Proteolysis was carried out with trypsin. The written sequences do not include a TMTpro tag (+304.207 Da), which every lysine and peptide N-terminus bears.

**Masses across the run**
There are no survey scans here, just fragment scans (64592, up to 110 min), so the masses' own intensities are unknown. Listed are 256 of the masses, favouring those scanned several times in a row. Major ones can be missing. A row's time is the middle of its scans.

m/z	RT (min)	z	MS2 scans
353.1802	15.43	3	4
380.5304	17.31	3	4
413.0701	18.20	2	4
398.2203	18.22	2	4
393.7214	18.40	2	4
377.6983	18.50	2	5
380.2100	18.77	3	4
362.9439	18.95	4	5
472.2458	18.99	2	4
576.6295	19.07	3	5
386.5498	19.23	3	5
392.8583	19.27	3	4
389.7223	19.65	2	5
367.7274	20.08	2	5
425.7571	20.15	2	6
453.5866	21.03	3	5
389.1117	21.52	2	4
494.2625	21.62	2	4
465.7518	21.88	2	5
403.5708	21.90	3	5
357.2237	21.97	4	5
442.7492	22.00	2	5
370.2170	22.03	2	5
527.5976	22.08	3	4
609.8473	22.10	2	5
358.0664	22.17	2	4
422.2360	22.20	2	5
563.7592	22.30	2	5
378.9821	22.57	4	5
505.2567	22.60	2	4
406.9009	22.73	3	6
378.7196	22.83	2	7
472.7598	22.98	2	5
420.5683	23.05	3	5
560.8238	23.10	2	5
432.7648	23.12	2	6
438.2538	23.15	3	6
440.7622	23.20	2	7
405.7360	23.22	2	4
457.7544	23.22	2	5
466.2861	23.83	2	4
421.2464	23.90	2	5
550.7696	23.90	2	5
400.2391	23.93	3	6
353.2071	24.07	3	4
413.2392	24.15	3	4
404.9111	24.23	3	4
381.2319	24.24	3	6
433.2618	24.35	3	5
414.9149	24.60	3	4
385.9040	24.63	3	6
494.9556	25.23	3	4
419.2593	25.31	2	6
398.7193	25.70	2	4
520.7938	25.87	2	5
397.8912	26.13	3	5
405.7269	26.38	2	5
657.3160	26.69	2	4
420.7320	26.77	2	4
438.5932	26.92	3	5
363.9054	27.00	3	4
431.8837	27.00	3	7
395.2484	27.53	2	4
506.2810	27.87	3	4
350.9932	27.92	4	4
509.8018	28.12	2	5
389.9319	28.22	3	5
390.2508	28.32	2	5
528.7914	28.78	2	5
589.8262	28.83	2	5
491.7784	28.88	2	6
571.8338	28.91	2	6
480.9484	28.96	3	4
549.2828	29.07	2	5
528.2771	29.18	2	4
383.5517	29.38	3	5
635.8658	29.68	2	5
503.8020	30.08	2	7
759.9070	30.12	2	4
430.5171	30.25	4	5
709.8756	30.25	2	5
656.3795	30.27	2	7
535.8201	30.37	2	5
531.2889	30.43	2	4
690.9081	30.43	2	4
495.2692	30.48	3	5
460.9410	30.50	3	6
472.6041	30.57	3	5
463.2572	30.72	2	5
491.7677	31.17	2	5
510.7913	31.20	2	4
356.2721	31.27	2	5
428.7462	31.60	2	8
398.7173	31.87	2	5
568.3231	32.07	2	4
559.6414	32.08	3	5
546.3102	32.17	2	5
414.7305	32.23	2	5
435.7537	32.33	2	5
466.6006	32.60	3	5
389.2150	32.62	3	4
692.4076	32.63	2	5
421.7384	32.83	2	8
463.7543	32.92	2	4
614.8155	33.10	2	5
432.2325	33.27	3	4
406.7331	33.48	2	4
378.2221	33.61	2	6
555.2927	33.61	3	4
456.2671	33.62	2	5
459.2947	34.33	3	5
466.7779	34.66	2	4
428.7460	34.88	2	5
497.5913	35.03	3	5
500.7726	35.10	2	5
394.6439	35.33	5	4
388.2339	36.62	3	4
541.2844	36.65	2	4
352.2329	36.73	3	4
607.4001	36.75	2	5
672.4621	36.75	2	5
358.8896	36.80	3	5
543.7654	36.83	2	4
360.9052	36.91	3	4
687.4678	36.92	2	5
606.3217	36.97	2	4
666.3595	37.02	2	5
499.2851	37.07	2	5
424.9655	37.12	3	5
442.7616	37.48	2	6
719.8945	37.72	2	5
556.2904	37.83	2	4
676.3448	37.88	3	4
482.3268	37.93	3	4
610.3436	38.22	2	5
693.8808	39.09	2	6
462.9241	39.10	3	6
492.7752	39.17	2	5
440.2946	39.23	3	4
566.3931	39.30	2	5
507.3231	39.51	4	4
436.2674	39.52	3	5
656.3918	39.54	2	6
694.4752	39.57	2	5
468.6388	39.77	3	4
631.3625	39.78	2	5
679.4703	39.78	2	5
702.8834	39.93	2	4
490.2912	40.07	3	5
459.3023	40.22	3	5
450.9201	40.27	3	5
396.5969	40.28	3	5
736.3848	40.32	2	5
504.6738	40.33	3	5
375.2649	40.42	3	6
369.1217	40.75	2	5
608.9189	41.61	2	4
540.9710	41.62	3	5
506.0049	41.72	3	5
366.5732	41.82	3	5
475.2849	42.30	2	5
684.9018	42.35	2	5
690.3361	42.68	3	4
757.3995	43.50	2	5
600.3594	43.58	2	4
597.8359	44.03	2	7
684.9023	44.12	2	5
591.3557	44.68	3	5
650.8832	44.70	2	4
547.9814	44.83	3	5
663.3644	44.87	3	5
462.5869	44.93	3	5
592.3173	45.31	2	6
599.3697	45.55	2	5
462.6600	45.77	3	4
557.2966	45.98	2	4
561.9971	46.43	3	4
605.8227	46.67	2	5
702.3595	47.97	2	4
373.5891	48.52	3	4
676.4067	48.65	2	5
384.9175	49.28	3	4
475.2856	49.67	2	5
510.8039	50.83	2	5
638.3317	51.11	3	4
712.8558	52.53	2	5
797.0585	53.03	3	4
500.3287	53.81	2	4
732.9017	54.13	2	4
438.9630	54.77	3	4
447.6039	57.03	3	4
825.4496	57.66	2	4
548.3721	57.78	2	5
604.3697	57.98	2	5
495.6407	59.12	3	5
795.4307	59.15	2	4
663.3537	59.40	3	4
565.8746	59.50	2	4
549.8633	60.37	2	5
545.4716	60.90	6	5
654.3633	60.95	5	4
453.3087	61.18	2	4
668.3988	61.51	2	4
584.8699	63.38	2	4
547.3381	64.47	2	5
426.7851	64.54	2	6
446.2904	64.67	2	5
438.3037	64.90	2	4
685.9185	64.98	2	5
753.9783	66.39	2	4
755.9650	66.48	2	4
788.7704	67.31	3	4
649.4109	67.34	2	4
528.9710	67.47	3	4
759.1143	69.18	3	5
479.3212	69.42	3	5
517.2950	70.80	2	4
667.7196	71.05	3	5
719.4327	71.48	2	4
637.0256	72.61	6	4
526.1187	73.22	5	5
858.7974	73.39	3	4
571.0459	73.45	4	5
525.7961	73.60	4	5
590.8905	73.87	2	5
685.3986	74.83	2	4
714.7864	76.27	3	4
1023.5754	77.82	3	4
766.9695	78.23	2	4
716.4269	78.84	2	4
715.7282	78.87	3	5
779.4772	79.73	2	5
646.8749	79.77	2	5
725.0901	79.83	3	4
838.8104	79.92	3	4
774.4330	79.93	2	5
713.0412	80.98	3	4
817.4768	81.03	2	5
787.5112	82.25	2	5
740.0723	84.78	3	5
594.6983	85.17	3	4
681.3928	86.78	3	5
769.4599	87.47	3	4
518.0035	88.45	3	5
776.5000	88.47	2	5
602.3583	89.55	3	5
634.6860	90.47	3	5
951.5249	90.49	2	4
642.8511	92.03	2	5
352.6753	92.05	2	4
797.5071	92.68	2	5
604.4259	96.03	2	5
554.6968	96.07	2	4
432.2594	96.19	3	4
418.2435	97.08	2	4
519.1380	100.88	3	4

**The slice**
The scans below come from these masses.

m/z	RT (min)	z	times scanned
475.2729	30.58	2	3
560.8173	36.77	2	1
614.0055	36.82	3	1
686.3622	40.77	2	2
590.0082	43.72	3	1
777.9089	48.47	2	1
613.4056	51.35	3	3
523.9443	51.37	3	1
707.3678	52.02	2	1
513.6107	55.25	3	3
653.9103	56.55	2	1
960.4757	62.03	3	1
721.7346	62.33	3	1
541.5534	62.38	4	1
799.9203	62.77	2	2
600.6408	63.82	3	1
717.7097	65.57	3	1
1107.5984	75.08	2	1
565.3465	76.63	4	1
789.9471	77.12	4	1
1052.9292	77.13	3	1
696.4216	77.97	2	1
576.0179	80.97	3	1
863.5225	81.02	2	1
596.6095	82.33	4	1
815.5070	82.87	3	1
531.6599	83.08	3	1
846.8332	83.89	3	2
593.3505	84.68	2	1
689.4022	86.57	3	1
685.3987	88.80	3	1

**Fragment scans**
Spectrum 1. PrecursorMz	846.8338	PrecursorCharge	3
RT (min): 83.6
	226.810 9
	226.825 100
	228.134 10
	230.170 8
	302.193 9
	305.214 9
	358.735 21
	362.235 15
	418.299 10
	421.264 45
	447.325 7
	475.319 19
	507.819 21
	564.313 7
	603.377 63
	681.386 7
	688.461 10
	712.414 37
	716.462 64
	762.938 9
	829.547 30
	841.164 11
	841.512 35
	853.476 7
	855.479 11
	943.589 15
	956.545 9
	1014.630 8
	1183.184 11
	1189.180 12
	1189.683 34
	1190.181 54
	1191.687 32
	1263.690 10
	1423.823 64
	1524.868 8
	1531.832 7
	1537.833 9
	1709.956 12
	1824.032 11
Putative IDs:
1. GIQIINATPGSLLDAYKR, probability 0.99
Ions assigned: {"228.134": "internal-IN", "305.214": "whole tag", "362.235": "b1", "421.264": "y4^2", "447.325": "a2", "475.319": "b2", "603.377": "b3", "712.414": "y10^2", "716.462": "b4", "762.938": "y11^2", "829.547": "b5", "841.164": "precursor-17^3", "855.479": "y13^2", "943.589": "b6", "956.545": "y5", "1014.630": "b7", "1423.823": "y10", "1524.868": "y11", "1709.956": "y13"}

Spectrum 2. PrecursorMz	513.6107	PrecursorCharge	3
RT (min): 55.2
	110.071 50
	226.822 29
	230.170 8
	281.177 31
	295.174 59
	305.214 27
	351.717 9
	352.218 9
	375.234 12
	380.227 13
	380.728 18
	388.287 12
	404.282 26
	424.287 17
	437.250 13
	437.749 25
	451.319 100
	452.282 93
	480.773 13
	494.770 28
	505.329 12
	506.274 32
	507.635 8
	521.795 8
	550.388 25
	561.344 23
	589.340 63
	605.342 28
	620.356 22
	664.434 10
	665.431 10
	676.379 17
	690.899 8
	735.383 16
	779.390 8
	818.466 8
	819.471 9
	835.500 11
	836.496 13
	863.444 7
Putative IDs:
1. VTDDQAVMLSR, probability 0.99
Ions assigned: {"305.214": "whole tag", "375.234": "y3", "404.282": "b1", "505.329": "b2", "506.274": "y4", "605.342": "y5", "620.356": "b3", "676.379": "y6", "735.383": "b4", "863.444": "b5"}

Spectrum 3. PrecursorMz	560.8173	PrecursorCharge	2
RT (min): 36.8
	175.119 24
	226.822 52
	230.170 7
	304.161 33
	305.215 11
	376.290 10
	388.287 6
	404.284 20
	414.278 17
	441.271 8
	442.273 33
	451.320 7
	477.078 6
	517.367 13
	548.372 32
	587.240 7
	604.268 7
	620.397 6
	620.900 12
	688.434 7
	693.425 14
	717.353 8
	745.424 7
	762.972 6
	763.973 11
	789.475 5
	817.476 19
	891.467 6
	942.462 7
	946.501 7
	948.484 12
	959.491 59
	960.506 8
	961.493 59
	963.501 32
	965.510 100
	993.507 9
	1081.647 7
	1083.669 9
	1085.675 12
Putative IDs:
1. VINGEER, probability 0.99
Ions assigned: {"175.119": "y1", "304.161": "y2", "305.215": "whole tag", "376.290": "a1", "404.284": "b1", "517.367": "b2", "587.240": "y5-17", "604.268": "y5", "688.434": "b4", "717.353": "y6", "789.475": "a5", "817.476": "b5"}

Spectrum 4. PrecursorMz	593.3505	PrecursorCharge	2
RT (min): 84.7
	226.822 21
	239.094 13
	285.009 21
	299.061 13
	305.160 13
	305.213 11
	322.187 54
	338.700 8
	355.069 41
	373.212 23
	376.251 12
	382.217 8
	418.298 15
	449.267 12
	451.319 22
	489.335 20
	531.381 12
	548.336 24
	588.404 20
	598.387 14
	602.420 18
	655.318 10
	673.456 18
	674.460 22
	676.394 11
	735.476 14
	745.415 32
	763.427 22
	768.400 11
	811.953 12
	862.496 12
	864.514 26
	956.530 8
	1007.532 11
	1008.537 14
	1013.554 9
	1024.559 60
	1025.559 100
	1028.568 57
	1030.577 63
Putative IDs:
1. LLGFEFR, probability 0.98
Ions assigned: {"305.160": "y2-17", "305.213": "whole tag", "322.187": "y2", "418.298": "b1", "531.381": "b2", "588.404": "b3", "655.318": "y5", "735.476": "b4", "768.400": "y6", "864.514": "b5"}

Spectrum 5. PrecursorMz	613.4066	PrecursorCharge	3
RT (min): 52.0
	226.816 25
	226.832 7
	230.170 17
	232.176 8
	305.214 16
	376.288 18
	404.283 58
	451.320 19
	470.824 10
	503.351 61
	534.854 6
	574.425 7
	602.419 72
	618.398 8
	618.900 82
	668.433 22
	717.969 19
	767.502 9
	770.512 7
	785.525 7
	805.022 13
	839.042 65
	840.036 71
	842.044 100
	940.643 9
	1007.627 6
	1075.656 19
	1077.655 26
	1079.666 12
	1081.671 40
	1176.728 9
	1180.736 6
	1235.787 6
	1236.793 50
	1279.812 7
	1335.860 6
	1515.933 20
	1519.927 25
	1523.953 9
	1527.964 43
Putative IDs:
1. VVVPAQGKK, probability 0.99
Ions assigned: {"305.214": "whole tag", "376.288": "a1", "404.283": "b1", "451.320": "y1", "470.824": "y3^2", "503.351": "b2", "534.854": "y4^2", "574.425": "a3", "602.419": "b3", "618.900": "y6^2", "668.433": "y7^2", "717.969": "y8^2", "770.512": "b5", "940.643": "y3", "1236.793": "y6", "1335.860": "y7"}

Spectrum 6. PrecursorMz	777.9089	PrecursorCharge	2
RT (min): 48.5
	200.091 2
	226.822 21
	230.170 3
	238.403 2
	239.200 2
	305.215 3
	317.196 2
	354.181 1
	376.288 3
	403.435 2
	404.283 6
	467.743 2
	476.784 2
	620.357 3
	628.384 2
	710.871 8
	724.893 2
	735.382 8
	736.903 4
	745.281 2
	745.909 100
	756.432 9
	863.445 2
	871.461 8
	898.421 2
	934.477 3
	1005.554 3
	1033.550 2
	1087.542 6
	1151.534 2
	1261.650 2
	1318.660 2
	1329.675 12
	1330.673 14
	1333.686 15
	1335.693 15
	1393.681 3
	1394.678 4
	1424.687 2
Relative to scan 2, this peptide measures about 15.99 Da heavier. Shared peaks include that scan's b1, b3, b4 and b5.
Putative IDs:
1. VTDDQAVM[Oxidation]LSR, probability 0.90
Ions assigned: {"305.215": "whole tag", "376.288": "a1", "404.283": "b1", "620.357": "b3", "735.382": "b4", "745.909": "precursor-64^2", "756.432": "y7-64", "863.445": "b5", "871.461": "y8-64", "934.477": "b6", "1005.554": "a7", "1033.550": "b7", "1087.542": "y10-64", "1151.534": "y10"}

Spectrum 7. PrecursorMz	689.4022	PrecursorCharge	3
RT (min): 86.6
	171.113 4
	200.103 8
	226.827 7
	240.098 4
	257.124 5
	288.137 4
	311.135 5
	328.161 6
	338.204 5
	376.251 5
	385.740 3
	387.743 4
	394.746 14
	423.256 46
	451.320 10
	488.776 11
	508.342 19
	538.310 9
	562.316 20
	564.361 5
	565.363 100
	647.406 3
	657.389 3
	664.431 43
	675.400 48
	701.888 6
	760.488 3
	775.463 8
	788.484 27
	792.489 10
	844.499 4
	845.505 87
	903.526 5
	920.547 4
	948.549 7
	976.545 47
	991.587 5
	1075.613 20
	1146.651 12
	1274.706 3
Putative IDs:
1. AGELIGMVAQQVGGK, probability 0.99
Ions assigned: {"171.113": "internal-IG", "200.103": "internal-AQ", "257.124": "internal-QQ", "288.137": "internal-GMV", "328.161": "internal-AQQ", "376.251": "b1", "451.320": "y1", "508.342": "y2", "562.316": "b3", "565.363": "y3", "647.406": "y4-17", "657.389": "b4-18", "664.431": "y4", "675.400": "b4", "760.488": "a5", "775.463": "y5-17", "788.484": "b5", "792.489": "y5", "845.505": "b6", "903.526": "y6-17", "920.547": "y6", "948.549": "a7", "976.545": "b7", "991.587": "y7", "1075.613": "b8", "1146.651": "b9", "1274.706": "b10"}

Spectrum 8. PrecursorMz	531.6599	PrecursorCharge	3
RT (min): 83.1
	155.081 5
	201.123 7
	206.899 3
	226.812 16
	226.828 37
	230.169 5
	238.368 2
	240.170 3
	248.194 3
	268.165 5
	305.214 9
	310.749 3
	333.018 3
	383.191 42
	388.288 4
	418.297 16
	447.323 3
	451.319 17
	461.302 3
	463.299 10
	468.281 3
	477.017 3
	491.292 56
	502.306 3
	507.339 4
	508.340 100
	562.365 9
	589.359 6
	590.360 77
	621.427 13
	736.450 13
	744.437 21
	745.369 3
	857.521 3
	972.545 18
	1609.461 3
Putative IDs:
1. WVPGLDIGK, probability 0.99
Ions assigned: {"155.081": "internal-PG", "268.165": "internal-PGL", "305.214": "whole tag", "383.191": "internal-PGLD", "451.319": "y1", "463.299": "a1", "491.292": "b1", "502.306": "y7^2", "508.340": "y2", "562.365": "a2", "590.360": "b2", "621.427": "y3", "736.450": "y4", "744.437": "b4", "857.521": "b5", "972.545": "b6"}

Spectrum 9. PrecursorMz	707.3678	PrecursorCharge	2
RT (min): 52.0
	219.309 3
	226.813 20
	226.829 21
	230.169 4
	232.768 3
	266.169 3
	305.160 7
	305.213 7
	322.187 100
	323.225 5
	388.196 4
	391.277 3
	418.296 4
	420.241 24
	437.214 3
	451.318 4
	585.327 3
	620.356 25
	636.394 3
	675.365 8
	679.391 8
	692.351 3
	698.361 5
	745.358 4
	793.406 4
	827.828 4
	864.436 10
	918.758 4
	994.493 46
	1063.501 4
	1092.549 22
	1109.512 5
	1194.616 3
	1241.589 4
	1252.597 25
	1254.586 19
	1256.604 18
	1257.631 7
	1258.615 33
Putative IDs:
1. DGNTTAIDFR, probability 0.90
Ions assigned: {"305.160": "y2-17", "305.213": "whole tag", "322.187": "y2", "420.241": "b1", "437.214": "y3", "692.351": "b4", "698.361": "precursor-18^2", "793.406": "b5", "864.436": "b6", "994.493": "y9", "1092.549": "b8"}

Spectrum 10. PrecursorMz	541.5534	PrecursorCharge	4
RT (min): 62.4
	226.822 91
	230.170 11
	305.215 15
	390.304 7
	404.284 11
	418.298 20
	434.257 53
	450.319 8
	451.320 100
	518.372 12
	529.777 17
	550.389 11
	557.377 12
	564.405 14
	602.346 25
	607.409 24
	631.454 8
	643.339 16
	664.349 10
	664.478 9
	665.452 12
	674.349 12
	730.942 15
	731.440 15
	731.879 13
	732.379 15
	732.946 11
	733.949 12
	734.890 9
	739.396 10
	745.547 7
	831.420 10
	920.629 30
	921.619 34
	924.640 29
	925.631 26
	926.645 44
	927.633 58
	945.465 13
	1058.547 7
Putative IDs:
1. EPANDNINLEAAGVK, probability 0.99
Ions assigned: {"305.215": "whole tag", "434.257": "b1", "451.320": "y1", "550.389": "y2", "602.346": "b3", "607.409": "y3", "831.420": "b5", "945.465": "b6", "1058.547": "b7"}

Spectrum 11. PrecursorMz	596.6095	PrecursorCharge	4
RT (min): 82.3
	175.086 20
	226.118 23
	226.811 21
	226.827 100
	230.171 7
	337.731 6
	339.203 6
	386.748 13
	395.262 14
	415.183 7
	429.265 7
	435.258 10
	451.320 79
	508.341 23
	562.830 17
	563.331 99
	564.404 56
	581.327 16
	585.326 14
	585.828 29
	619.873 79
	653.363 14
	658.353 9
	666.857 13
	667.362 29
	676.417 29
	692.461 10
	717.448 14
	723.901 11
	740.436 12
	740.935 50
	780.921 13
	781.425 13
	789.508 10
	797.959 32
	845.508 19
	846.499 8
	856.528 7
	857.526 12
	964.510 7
Putative IDs:
1. SWKDLLENPQLK, probability 0.99
Ions assigned: {"226.118": "internal-PQ", "339.203": "internal-PQL", "386.748": "y4-17^2", "395.262": "y4^2", "451.320": "y1", "563.331": "b4^2", "564.404": "y2", "619.873": "b5^2", "676.417": "b6^2", "692.461": "y3", "740.935": "b7^2", "789.508": "y4", "797.959": "b8^2"}

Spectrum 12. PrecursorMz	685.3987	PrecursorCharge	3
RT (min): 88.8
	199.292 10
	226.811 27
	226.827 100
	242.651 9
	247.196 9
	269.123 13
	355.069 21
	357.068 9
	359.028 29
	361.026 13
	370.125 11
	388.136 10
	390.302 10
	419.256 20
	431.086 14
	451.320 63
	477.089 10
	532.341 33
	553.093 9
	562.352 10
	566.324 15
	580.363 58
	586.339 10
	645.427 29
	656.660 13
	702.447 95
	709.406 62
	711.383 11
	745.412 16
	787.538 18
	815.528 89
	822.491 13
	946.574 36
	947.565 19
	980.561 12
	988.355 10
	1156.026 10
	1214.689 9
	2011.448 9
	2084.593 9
Putative IDs:
1. NLLGLMQGTLQ[Deamidated]EK, probability 0.99
Ions assigned: {"419.256": "b1", "451.320": "y1", "532.341": "b2", "562.352": "y2-18", "580.363": "y2", "645.427": "b3", "702.447": "b4", "709.406": "y3", "787.538": "a5", "815.528": "b5", "822.491": "y4", "946.574": "b6", "980.561": "y6", "1214.689": "b9-18"}

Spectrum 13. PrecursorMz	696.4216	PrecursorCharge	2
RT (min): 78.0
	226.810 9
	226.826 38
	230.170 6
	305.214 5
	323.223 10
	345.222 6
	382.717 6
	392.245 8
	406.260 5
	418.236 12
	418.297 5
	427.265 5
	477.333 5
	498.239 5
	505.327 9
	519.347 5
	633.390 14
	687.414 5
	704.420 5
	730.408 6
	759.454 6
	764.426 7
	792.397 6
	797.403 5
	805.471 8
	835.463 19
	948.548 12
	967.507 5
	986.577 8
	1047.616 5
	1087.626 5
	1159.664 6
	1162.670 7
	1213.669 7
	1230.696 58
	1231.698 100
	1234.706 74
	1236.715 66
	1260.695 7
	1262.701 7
Putative IDs:
1. TLNMALVGIR, probability 0.99
Ions assigned: {"305.214": "whole tag", "345.222": "y3", "406.260": "b1", "427.265": "y4-17", "519.347": "b2", "633.390": "b3", "687.414": "precursor-18^2", "759.454": "y7", "764.426": "b4", "835.463": "b5", "948.548": "b6", "986.577": "y9", "1047.616": "b7"}

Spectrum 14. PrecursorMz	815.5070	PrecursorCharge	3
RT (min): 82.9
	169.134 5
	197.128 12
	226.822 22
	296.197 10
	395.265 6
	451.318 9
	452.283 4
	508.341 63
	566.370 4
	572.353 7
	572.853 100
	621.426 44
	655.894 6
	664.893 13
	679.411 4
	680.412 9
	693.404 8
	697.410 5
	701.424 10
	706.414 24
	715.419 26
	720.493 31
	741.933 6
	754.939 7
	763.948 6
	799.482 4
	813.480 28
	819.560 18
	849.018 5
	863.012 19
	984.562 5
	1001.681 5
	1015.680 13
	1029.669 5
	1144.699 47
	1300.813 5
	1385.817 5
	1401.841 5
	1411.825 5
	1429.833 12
Putative IDs:
1. RLSLVGVDPSTPVVVLGK, probability 0.99
Ions assigned: {"169.134": "internal-PV-28", "197.128": "internal-PV", "296.197": "internal-PVV", "395.265": "internal-PVVV", "451.318": "y1", "508.341": "y2", "572.853": "b8^2", "621.426": "y3", "655.894": "b10-18^2", "664.893": "b10^2", "706.414": "b11-18^2", "715.419": "b11^2", "720.493": "y4", "754.939": "b12-18^2", "763.948": "b12^2", "813.480": "b13^2", "819.560": "y5", "863.012": "b14^2", "1001.681": "a7", "1015.680": "y7", "1029.669": "b7", "1144.699": "b8", "1300.813": "y10", "1401.841": "a11", "1411.825": "b11-18", "1429.833": "b11"}

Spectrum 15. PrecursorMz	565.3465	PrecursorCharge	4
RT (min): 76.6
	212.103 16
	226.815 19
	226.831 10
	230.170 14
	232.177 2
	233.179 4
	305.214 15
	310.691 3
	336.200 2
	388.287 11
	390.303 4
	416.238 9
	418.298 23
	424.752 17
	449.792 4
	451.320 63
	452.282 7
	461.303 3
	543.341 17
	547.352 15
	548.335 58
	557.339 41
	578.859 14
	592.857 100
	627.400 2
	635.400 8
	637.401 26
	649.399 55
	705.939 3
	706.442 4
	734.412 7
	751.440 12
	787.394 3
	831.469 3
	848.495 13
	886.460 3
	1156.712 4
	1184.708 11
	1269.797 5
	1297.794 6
Putative IDs:
1. RVQPINTALIPNWK, probability 0.99
Ions assigned: {"212.103": "internal-PN", "305.214": "whole tag", "310.691": "y2-17^2", "416.238": "y4-17^2", "424.752": "y4^2", "449.792": "b5^2", "451.320": "y1", "548.335": "b7-18^2", "557.339": "b7^2", "592.857": "b8^2", "637.401": "y2", "649.399": "b9^2", "705.939": "b10^2", "706.442": "b10^2 isotope", "734.412": "y3-17", "751.440": "y3", "831.469": "y4-17", "848.495": "y4", "1156.712": "a8", "1184.708": "b8", "1269.797": "a9", "1297.794": "b9"}

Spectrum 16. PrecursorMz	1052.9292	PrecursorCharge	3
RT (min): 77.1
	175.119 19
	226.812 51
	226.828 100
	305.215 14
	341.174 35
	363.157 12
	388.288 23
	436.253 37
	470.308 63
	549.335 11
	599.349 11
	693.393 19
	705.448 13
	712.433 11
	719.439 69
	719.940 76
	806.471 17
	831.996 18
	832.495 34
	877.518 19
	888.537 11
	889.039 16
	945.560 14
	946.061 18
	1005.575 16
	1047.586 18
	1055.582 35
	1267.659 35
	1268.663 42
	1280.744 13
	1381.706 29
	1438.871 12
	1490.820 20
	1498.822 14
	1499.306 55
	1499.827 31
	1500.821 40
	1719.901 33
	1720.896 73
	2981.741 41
Putative IDs:
1. MLGSLAQKPQINPDTNQLEPVVR, probability 0.99
Ions assigned: {"175.119": "y1", "305.215": "whole tag", "436.253": "b1", "470.308": "y4", "549.335": "b2", "599.349": "y5", "693.393": "b4", "712.433": "y6", "719.439": "b8^2", "719.940": "b8^2 isotope", "806.471": "b5", "831.996": "b10^2", "832.495": "b10^2 isotope", "877.518": "b6", "888.537": "b11^2", "889.039": "b11^2 isotope", "945.560": "b12^2", "946.061": "b12^2 isotope", "1005.575": "b7", "1055.582": "y9", "1267.659": "y11", "1268.663": "y11 isotope", "1381.706": "y12", "1719.901": "y15"}

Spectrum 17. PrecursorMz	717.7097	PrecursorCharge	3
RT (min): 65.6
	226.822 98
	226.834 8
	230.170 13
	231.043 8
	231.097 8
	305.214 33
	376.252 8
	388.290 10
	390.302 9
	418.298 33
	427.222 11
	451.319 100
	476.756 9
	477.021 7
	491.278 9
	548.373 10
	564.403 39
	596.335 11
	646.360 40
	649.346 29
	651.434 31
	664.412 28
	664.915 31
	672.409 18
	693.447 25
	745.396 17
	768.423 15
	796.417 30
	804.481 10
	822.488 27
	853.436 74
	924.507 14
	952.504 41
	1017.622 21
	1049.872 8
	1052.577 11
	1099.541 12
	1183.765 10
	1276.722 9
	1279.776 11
Putative IDs:
1. ADTGFGVM[Oxidation]TEEELK, probability 0.99
Ions assigned: {"231.097": "internal-TE", "305.214": "whole tag", "376.252": "b1", "451.319": "y1", "491.278": "b2", "564.403": "y2", "649.346": "b4", "693.447": "y3", "768.423": "a5", "796.417": "b5", "804.481": "y4-18", "822.488": "y4", "853.436": "b6", "924.507": "a7", "952.504": "b7", "1052.577": "y6", "1099.541": "b8"}

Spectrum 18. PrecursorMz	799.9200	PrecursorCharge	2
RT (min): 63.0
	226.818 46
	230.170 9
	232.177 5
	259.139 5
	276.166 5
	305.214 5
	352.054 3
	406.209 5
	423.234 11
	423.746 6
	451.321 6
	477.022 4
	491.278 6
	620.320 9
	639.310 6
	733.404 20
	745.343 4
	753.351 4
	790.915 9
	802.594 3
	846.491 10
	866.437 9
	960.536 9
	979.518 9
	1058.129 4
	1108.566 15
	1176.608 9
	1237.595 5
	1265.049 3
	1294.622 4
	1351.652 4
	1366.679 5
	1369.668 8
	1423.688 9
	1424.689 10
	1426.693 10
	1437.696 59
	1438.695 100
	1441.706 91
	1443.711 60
Putative IDs:
1. GEEILNSEFTR, probability 0.99
Ions assigned: {"259.139": "y2-17", "276.166": "y2", "305.214": "whole tag", "406.209": "y3-17", "423.234": "y3", "491.278": "b2", "620.320": "b3", "639.310": "y5", "733.404": "b4", "753.351": "y6", "790.915": "precursor-18^2", "846.491": "b5", "866.437": "y7", "960.536": "b6", "979.518": "y8", "1108.566": "y9", "1176.608": "b8", "1237.595": "y10"}

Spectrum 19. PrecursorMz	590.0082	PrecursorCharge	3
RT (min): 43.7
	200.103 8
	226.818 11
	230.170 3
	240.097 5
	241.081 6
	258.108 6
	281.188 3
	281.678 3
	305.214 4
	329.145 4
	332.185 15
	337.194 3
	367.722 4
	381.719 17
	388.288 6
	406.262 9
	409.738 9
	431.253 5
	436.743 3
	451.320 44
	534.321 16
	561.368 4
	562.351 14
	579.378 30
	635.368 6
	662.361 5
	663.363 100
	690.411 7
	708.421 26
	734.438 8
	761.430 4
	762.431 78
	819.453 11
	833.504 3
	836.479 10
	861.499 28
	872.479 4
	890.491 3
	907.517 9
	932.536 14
Putative IDs:
1. TQEVVAQEQK, probability 0.99
Ions assigned: {"200.103": "internal-AQ", "240.097": "internal-QE-18", "258.108": "internal-QE", "281.678": "y2-17^2", "305.214": "whole tag", "329.145": "internal-AQE", "406.262": "b1", "409.738": "y4-18^2", "451.320": "y1", "534.321": "b2", "561.368": "y2-18", "562.351": "y2-17", "579.378": "y2", "635.368": "a3", "663.363": "b3", "690.411": "y3-18", "708.421": "y3", "734.438": "a4", "762.431": "b4", "819.453": "y4-17", "833.504": "a5", "836.479": "y4", "861.499": "b5", "890.491": "y5-17", "907.517": "y5", "932.536": "b6"}

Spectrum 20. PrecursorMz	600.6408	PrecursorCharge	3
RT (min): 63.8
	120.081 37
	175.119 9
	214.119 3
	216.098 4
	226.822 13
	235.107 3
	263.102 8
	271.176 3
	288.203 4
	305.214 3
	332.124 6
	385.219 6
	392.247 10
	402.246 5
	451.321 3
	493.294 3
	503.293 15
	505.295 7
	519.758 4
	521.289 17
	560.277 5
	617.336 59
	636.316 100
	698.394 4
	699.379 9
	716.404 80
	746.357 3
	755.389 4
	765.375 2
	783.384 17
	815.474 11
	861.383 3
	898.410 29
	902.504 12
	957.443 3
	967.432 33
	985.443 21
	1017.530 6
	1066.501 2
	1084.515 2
Putative IDs:
1. SEDFDSVVNTNLR, probability 0.99
Ions assigned: {"120.081": "Imm-F", "175.119": "y1", "214.119": "internal-VN", "216.098": "internal-NT", "235.107": "internal-DF-28", "263.102": "internal-DF", "271.176": "y2-17", "288.203": "y2", "305.214": "whole tag", "385.219": "y3-17", "392.247": "b1", "402.246": "y3", "493.294": "a2", "503.293": "y4", "521.289": "b2", "617.336": "y5", "636.316": "b3", "698.394": "y6-18", "699.379": "y6-17", "716.404": "y6", "755.389": "a4", "765.375": "b4-18", "783.384": "b4", "815.474": "y7", "898.410": "b5", "902.504": "y8", "957.443": "a6", "967.432": "b6-18", "985.443": "b6", "1017.530": "y9", "1066.501": "b7-18", "1084.515": "b7"}

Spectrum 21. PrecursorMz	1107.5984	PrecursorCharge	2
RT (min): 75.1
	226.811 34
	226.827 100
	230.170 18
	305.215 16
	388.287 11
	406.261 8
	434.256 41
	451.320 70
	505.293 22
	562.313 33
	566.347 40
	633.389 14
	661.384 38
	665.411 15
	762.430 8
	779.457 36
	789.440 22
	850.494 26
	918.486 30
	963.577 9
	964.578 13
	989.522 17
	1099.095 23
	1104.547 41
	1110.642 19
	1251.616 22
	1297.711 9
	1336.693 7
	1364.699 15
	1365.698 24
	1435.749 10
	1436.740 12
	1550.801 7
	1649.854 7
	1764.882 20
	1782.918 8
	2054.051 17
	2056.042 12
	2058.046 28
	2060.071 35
Putative IDs:
1. EAGVQEADFLANVDK, probability 0.99
Ions assigned: {"305.215": "whole tag", "406.261": "a1", "434.256": "b1", "451.320": "y1", "505.293": "b2", "562.313": "b3", "566.347": "y2", "633.389": "a4", "661.384": "b4", "665.411": "y3", "762.430": "y4-17", "779.457": "y4", "789.440": "b5", "850.494": "y5", "918.486": "b6", "963.577": "y6", "989.522": "b7", "1104.547": "b8", "1110.642": "y7", "1251.616": "b9", "1364.699": "b10", "1365.698": "b10 isotope", "1435.749": "b11", "1436.740": "b11 isotope"}

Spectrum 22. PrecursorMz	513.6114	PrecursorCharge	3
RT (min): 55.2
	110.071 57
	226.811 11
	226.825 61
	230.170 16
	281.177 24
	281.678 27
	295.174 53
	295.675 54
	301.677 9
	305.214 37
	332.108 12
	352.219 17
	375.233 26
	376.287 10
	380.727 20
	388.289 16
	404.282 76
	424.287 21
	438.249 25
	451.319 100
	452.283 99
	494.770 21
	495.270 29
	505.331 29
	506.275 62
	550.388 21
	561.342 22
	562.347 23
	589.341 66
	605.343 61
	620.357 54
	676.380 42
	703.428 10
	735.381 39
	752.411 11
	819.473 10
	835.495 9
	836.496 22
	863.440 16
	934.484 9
The same precursor as scan 2 and at about the same time. The peaks in common include that scan's b2, b3, b4, b5, y3, y4, y5 and y6.
Putative IDs:
1. VTDDQAVMLSR, probability 0.99
Ions assigned: {"305.214": "whole tag", "332.108": "internal-TDD", "375.233": "y3", "376.287": "a1", "404.282": "b1", "505.331": "b2", "506.275": "y4", "605.343": "y5", "620.357": "b3", "676.380": "y6", "735.381": "b4", "863.440": "b5", "934.484": "b6"}

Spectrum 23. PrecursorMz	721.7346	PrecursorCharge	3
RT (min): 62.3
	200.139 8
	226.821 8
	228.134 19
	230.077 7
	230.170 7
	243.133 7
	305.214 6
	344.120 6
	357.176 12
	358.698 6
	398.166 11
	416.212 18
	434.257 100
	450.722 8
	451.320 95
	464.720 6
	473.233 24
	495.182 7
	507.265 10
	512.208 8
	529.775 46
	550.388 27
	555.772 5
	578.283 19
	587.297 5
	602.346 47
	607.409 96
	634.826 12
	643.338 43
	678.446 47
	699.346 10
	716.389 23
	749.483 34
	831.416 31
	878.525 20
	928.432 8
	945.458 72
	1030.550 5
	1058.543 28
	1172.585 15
Same neutral mass as scan 10, in a different charge state and at about the same time. The peaks in common include scan 10's b1, b3, b5, b6, b7, y1, y2 and y3.
Putative IDs:
1. EPANDNINLEAAGVK, probability 0.99
Ions assigned: {"200.139": "internal-NI-28", "228.134": "internal-NI", "230.077": "internal-ND", "243.133": "internal-LE", "305.214": "whole tag", "344.120": "internal-NDN", "357.176": "internal-NLE", "398.166": "internal-PAND", "434.257": "b1", "451.320": "y1", "512.208": "internal-PANDN", "550.388": "y2", "602.346": "b3", "607.409": "y3", "678.446": "y4", "716.389": "b4", "749.483": "y5", "831.416": "b5", "878.525": "y6", "928.432": "b6-17", "945.458": "b6", "1030.550": "a7", "1058.543": "b7", "1172.585": "b8"}

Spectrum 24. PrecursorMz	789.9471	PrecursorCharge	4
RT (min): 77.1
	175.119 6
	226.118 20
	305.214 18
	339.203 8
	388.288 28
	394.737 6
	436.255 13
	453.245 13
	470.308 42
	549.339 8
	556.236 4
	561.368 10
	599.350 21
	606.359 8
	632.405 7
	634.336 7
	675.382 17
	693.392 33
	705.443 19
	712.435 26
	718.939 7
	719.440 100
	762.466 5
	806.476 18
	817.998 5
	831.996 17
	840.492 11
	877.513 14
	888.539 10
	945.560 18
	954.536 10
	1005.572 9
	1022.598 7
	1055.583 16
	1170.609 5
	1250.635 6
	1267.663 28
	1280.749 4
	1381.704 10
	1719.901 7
The same neutral mass as scan 16, at another charge and at about the same time. Recurring here: scan 16's y1, y4, y5, y6, y9, y11, y12 and y15.
Putative IDs:
1. MLGSLAQKPQINPDTNQLEPVVR, probability 0.99
Ions assigned: {"175.119": "y1", "226.118": "internal-PQ", "305.214": "whole tag", "339.203": "internal-PQI", "436.255": "b1", "453.245": "internal-PQIN", "470.308": "y4", "549.339": "b2", "556.236": "internal-PDTNQ", "561.368": "internal-QK", "599.350": "y5", "606.359": "b3", "632.405": "internal-AQK", "634.336": "y11^2", "675.382": "b4-18", "693.392": "b4", "712.435": "y6", "719.440": "b8^2", "806.476": "b5", "831.996": "b10^2", "840.492": "y7", "877.513": "b6", "888.539": "b11^2", "945.560": "b12^2", "954.536": "y8", "1005.572": "b7", "1055.583": "y9", "1170.609": "y10", "1250.635": "y11-17", "1267.663": "y11", "1381.704": "y12", "1719.901": "y15"}

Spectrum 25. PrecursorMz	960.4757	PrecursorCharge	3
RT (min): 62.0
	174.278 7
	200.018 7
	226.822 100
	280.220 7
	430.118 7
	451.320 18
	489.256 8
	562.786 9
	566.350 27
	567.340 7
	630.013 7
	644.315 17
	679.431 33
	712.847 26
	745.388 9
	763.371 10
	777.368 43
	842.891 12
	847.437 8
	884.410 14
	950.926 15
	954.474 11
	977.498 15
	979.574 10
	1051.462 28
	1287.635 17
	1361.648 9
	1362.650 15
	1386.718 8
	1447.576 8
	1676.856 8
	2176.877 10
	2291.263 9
Putative IDs:
1. TREGNDFYHEMTDSNVIDK, probability 0.99
Ions assigned: {"451.320": "y1", "489.256": "b6^2", "562.786": "b7^2", "566.350": "y2", "644.315": "b8^2", "679.431": "y3", "712.847": "b9^2", "777.368": "b10^2", "842.891": "b11^2", "884.410": "b12-18^2", "950.926": "b13^2", "954.474": "precursor-18^3", "977.498": "b6", "979.574": "y6", "1051.462": "b15^2", "1287.635": "b8"}

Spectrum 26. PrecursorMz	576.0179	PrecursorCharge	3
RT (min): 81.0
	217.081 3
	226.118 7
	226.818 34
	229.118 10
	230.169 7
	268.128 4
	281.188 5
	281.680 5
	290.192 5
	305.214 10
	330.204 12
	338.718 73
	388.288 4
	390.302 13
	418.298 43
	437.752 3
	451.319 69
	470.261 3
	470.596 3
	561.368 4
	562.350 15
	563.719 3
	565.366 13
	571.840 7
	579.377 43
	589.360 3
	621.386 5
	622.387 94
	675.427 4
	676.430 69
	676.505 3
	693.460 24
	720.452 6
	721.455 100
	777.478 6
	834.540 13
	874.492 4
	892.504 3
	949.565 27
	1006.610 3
Putative IDs:
1. IFGVIDTPQK, probability 0.99
Ions assigned: {"217.081": "internal-DT", "226.118": "internal-PQ", "229.118": "internal-ID", "281.680": "y2-17^2", "290.192": "y2^2", "305.214": "whole tag", "330.204": "y3-17^2", "338.718": "y3^2", "390.302": "a1", "418.298": "b1", "437.752": "y5-18^2", "451.319": "y1", "561.368": "y2-18", "562.350": "y2-17", "565.366": "b2", "579.377": "y2", "622.387": "b3", "676.430": "y3", "693.460": "a4", "721.455": "b4", "777.478": "y4", "834.540": "b5", "874.492": "y5-18", "892.504": "y5", "949.565": "b6"}

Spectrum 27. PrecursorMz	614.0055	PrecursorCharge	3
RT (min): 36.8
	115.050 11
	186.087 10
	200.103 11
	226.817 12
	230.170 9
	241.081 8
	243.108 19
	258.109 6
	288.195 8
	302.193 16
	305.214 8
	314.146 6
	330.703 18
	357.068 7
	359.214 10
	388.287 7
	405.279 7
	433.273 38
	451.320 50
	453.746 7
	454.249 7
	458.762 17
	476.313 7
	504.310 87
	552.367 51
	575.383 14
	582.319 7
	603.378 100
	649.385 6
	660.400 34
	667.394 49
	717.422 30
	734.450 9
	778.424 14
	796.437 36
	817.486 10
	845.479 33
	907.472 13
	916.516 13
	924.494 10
Putative IDs:
1. QAVGGQAQEDTK, probability 0.99
Ions assigned: {"115.050": "internal-GG", "186.087": "internal-GQ", "200.103": "internal-QA", "243.108": "internal-GGQ", "258.109": "internal-QE", "305.214": "whole tag", "314.146": "internal-GGQA", "405.279": "a1", "433.273": "b1", "451.320": "y1", "453.746": "y5-18^2", "454.249": "y5-18^2 isotope", "476.313": "a2", "504.310": "b2", "552.367": "y2", "575.383": "a3", "603.378": "b3", "649.385": "y3-18", "660.400": "b4", "667.394": "y3", "717.422": "b5", "778.424": "y4-18", "796.437": "y4", "817.486": "a6", "845.479": "b6", "907.472": "y5-17", "916.516": "b7", "924.494": "y5"}

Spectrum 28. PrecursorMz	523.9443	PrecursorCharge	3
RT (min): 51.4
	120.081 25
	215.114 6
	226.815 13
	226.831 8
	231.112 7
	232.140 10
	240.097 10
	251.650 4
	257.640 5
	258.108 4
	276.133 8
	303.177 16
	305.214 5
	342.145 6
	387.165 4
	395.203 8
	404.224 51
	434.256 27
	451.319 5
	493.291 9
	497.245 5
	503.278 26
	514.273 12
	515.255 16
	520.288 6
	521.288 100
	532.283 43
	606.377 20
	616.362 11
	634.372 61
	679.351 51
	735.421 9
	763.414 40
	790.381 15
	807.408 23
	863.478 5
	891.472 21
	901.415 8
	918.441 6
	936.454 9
Putative IDs:
1. ESIEQFQTAGR, probability 0.99
Ions assigned: {"120.081": "Imm-F", "215.114": "y2-17", "232.140": "y2", "240.097": "internal-EQ-18", "257.640": "y5-18^2", "258.108": "internal-EQ", "276.133": "internal-QF", "303.177": "y3", "305.214": "whole tag", "395.203": "y7-18^2", "404.224": "y4", "434.256": "b1", "493.291": "a2", "503.278": "b2-18", "514.273": "y5-18", "515.255": "y5-17", "521.288": "b2", "532.283": "y5", "606.377": "a3", "616.362": "b3-18", "634.372": "b3", "679.351": "y6", "735.421": "a4", "763.414": "b4", "790.381": "y7-17", "807.408": "y7", "863.478": "a5", "891.472": "b5", "918.441": "y8-18", "936.454": "y8"}

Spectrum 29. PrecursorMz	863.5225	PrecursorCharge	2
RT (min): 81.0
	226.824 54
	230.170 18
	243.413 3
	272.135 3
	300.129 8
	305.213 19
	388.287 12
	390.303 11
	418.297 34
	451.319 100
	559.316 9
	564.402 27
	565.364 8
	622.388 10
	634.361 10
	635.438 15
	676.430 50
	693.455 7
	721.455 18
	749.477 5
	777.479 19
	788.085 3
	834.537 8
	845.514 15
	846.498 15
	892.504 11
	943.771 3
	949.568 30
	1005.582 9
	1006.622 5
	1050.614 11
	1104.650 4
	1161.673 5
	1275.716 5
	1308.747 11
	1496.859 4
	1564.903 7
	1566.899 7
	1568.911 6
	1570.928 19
Same neutral mass as scan 26, at another charge and at about the same time. The peaks in common include that scan's b3, b4, b5, b6, y1, y3, y4 and y5.
Putative IDs:
1. IFGVIDTPQK, probability 0.99
Ions assigned: {"305.213": "whole tag", "390.303": "a1", "418.297": "b1", "451.319": "y1", "565.364": "b2", "622.388": "b3", "676.430": "y3", "693.455": "a4", "721.455": "b4", "777.479": "y4", "834.537": "b5", "892.504": "y5", "949.568": "b6", "1005.582": "y6", "1050.614": "b7", "1104.650": "y7", "1161.673": "y8", "1275.716": "b9", "1308.747": "y9"}

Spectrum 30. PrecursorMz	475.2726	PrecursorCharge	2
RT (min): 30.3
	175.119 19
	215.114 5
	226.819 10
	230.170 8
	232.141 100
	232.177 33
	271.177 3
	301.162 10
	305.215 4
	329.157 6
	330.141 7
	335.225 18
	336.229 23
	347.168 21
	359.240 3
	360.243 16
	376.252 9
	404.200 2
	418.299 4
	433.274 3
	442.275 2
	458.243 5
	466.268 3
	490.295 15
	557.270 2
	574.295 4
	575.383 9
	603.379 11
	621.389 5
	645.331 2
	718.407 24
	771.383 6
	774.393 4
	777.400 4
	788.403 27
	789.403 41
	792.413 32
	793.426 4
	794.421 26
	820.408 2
Putative IDs:
1. AGGLN[Deamidated]GR, probability 0.99
Ions assigned: {"175.119": "y1", "215.114": "y2-17", "232.141": "y2", "305.215": "whole tag", "329.157": "y3-18", "330.141": "y3-17", "347.168": "y3", "376.252": "b1", "433.274": "b2", "466.268": "precursor-18^2", "490.295": "b3", "557.270": "y6-17", "574.295": "y6", "575.383": "a4", "603.379": "b4", "718.407": "b5"}

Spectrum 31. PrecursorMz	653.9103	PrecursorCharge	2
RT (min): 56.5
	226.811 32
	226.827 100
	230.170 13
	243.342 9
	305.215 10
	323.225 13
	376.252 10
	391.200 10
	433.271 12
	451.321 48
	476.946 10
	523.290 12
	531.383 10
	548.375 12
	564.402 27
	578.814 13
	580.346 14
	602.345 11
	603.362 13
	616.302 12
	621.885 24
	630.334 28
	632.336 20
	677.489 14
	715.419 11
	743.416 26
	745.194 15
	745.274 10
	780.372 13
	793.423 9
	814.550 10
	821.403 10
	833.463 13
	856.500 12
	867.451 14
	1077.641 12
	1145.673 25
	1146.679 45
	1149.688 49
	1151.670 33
Putative IDs: no confident match

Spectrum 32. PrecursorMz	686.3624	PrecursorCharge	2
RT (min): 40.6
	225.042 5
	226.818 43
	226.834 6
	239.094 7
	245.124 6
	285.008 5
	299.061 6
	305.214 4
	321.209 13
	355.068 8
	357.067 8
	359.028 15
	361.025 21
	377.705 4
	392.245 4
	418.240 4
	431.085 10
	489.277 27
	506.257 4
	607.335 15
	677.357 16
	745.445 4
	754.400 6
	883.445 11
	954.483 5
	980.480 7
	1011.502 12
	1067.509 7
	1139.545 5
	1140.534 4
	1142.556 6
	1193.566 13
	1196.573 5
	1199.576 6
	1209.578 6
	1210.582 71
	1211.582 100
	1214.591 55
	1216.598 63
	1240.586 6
Putative IDs:
1. SSQFEAGVSR, probability 0.99
Ions assigned: {"245.124": "y2-17", "305.214": "whole tag", "392.245": "b1", "418.240": "y4", "489.277": "y5", "607.335": "b3", "677.357": "precursor-18^2", "754.400": "b4", "883.445": "b5", "954.483": "b6", "980.480": "y9", "1011.502": "b7"}

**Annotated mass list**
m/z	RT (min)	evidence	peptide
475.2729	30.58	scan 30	AGGLN[Deamidated]GR
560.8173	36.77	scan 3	VINGEER
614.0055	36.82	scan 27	QAVGGQAQEDTK
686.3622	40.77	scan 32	SSQFEAGVSR
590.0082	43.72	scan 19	TQEVVAQEQK
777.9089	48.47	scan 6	VTDDQAVM[Oxidation]LSR
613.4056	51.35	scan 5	VVVPAQGKK
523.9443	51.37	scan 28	ESIEQFQTAGR
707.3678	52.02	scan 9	DGNTTAIDFR
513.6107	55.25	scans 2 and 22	VTDDQAVMLSR
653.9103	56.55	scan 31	unlabelled
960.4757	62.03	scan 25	TREGNDFYHEMTDSNVIDK
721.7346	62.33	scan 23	EPANDNINLEAAGVK
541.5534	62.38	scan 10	EPANDNINLEAAGVK
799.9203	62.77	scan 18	GEEILNSEFTR
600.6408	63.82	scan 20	SEDFDSVVNTNLR
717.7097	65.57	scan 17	ADTGFGVM[Oxidation]TEEELK
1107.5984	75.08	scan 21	EAGVQEADFLANVDK
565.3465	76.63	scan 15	RVQPINTALIPNWK
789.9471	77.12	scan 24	MLGSLAQKPQINPDTNQLEPVVR
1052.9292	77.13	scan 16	MLGSLAQKPQINPDTNQLEPVVR
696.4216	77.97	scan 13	TLNMALVGIR
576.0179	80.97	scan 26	IFGVIDTPQK
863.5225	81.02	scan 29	IFGVIDTPQK
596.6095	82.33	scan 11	SWKDLLENPQLK
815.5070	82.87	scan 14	RLSLVGVDPSTPVVVLGK
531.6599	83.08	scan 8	WVPGLDIGK
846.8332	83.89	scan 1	GIQIINATPGSLLDAYKR
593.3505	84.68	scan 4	LLGFEFR
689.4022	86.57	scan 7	AGELIGMVAQQVGGK
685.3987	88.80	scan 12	NLLGLMQGTLQ[Deamidated]EK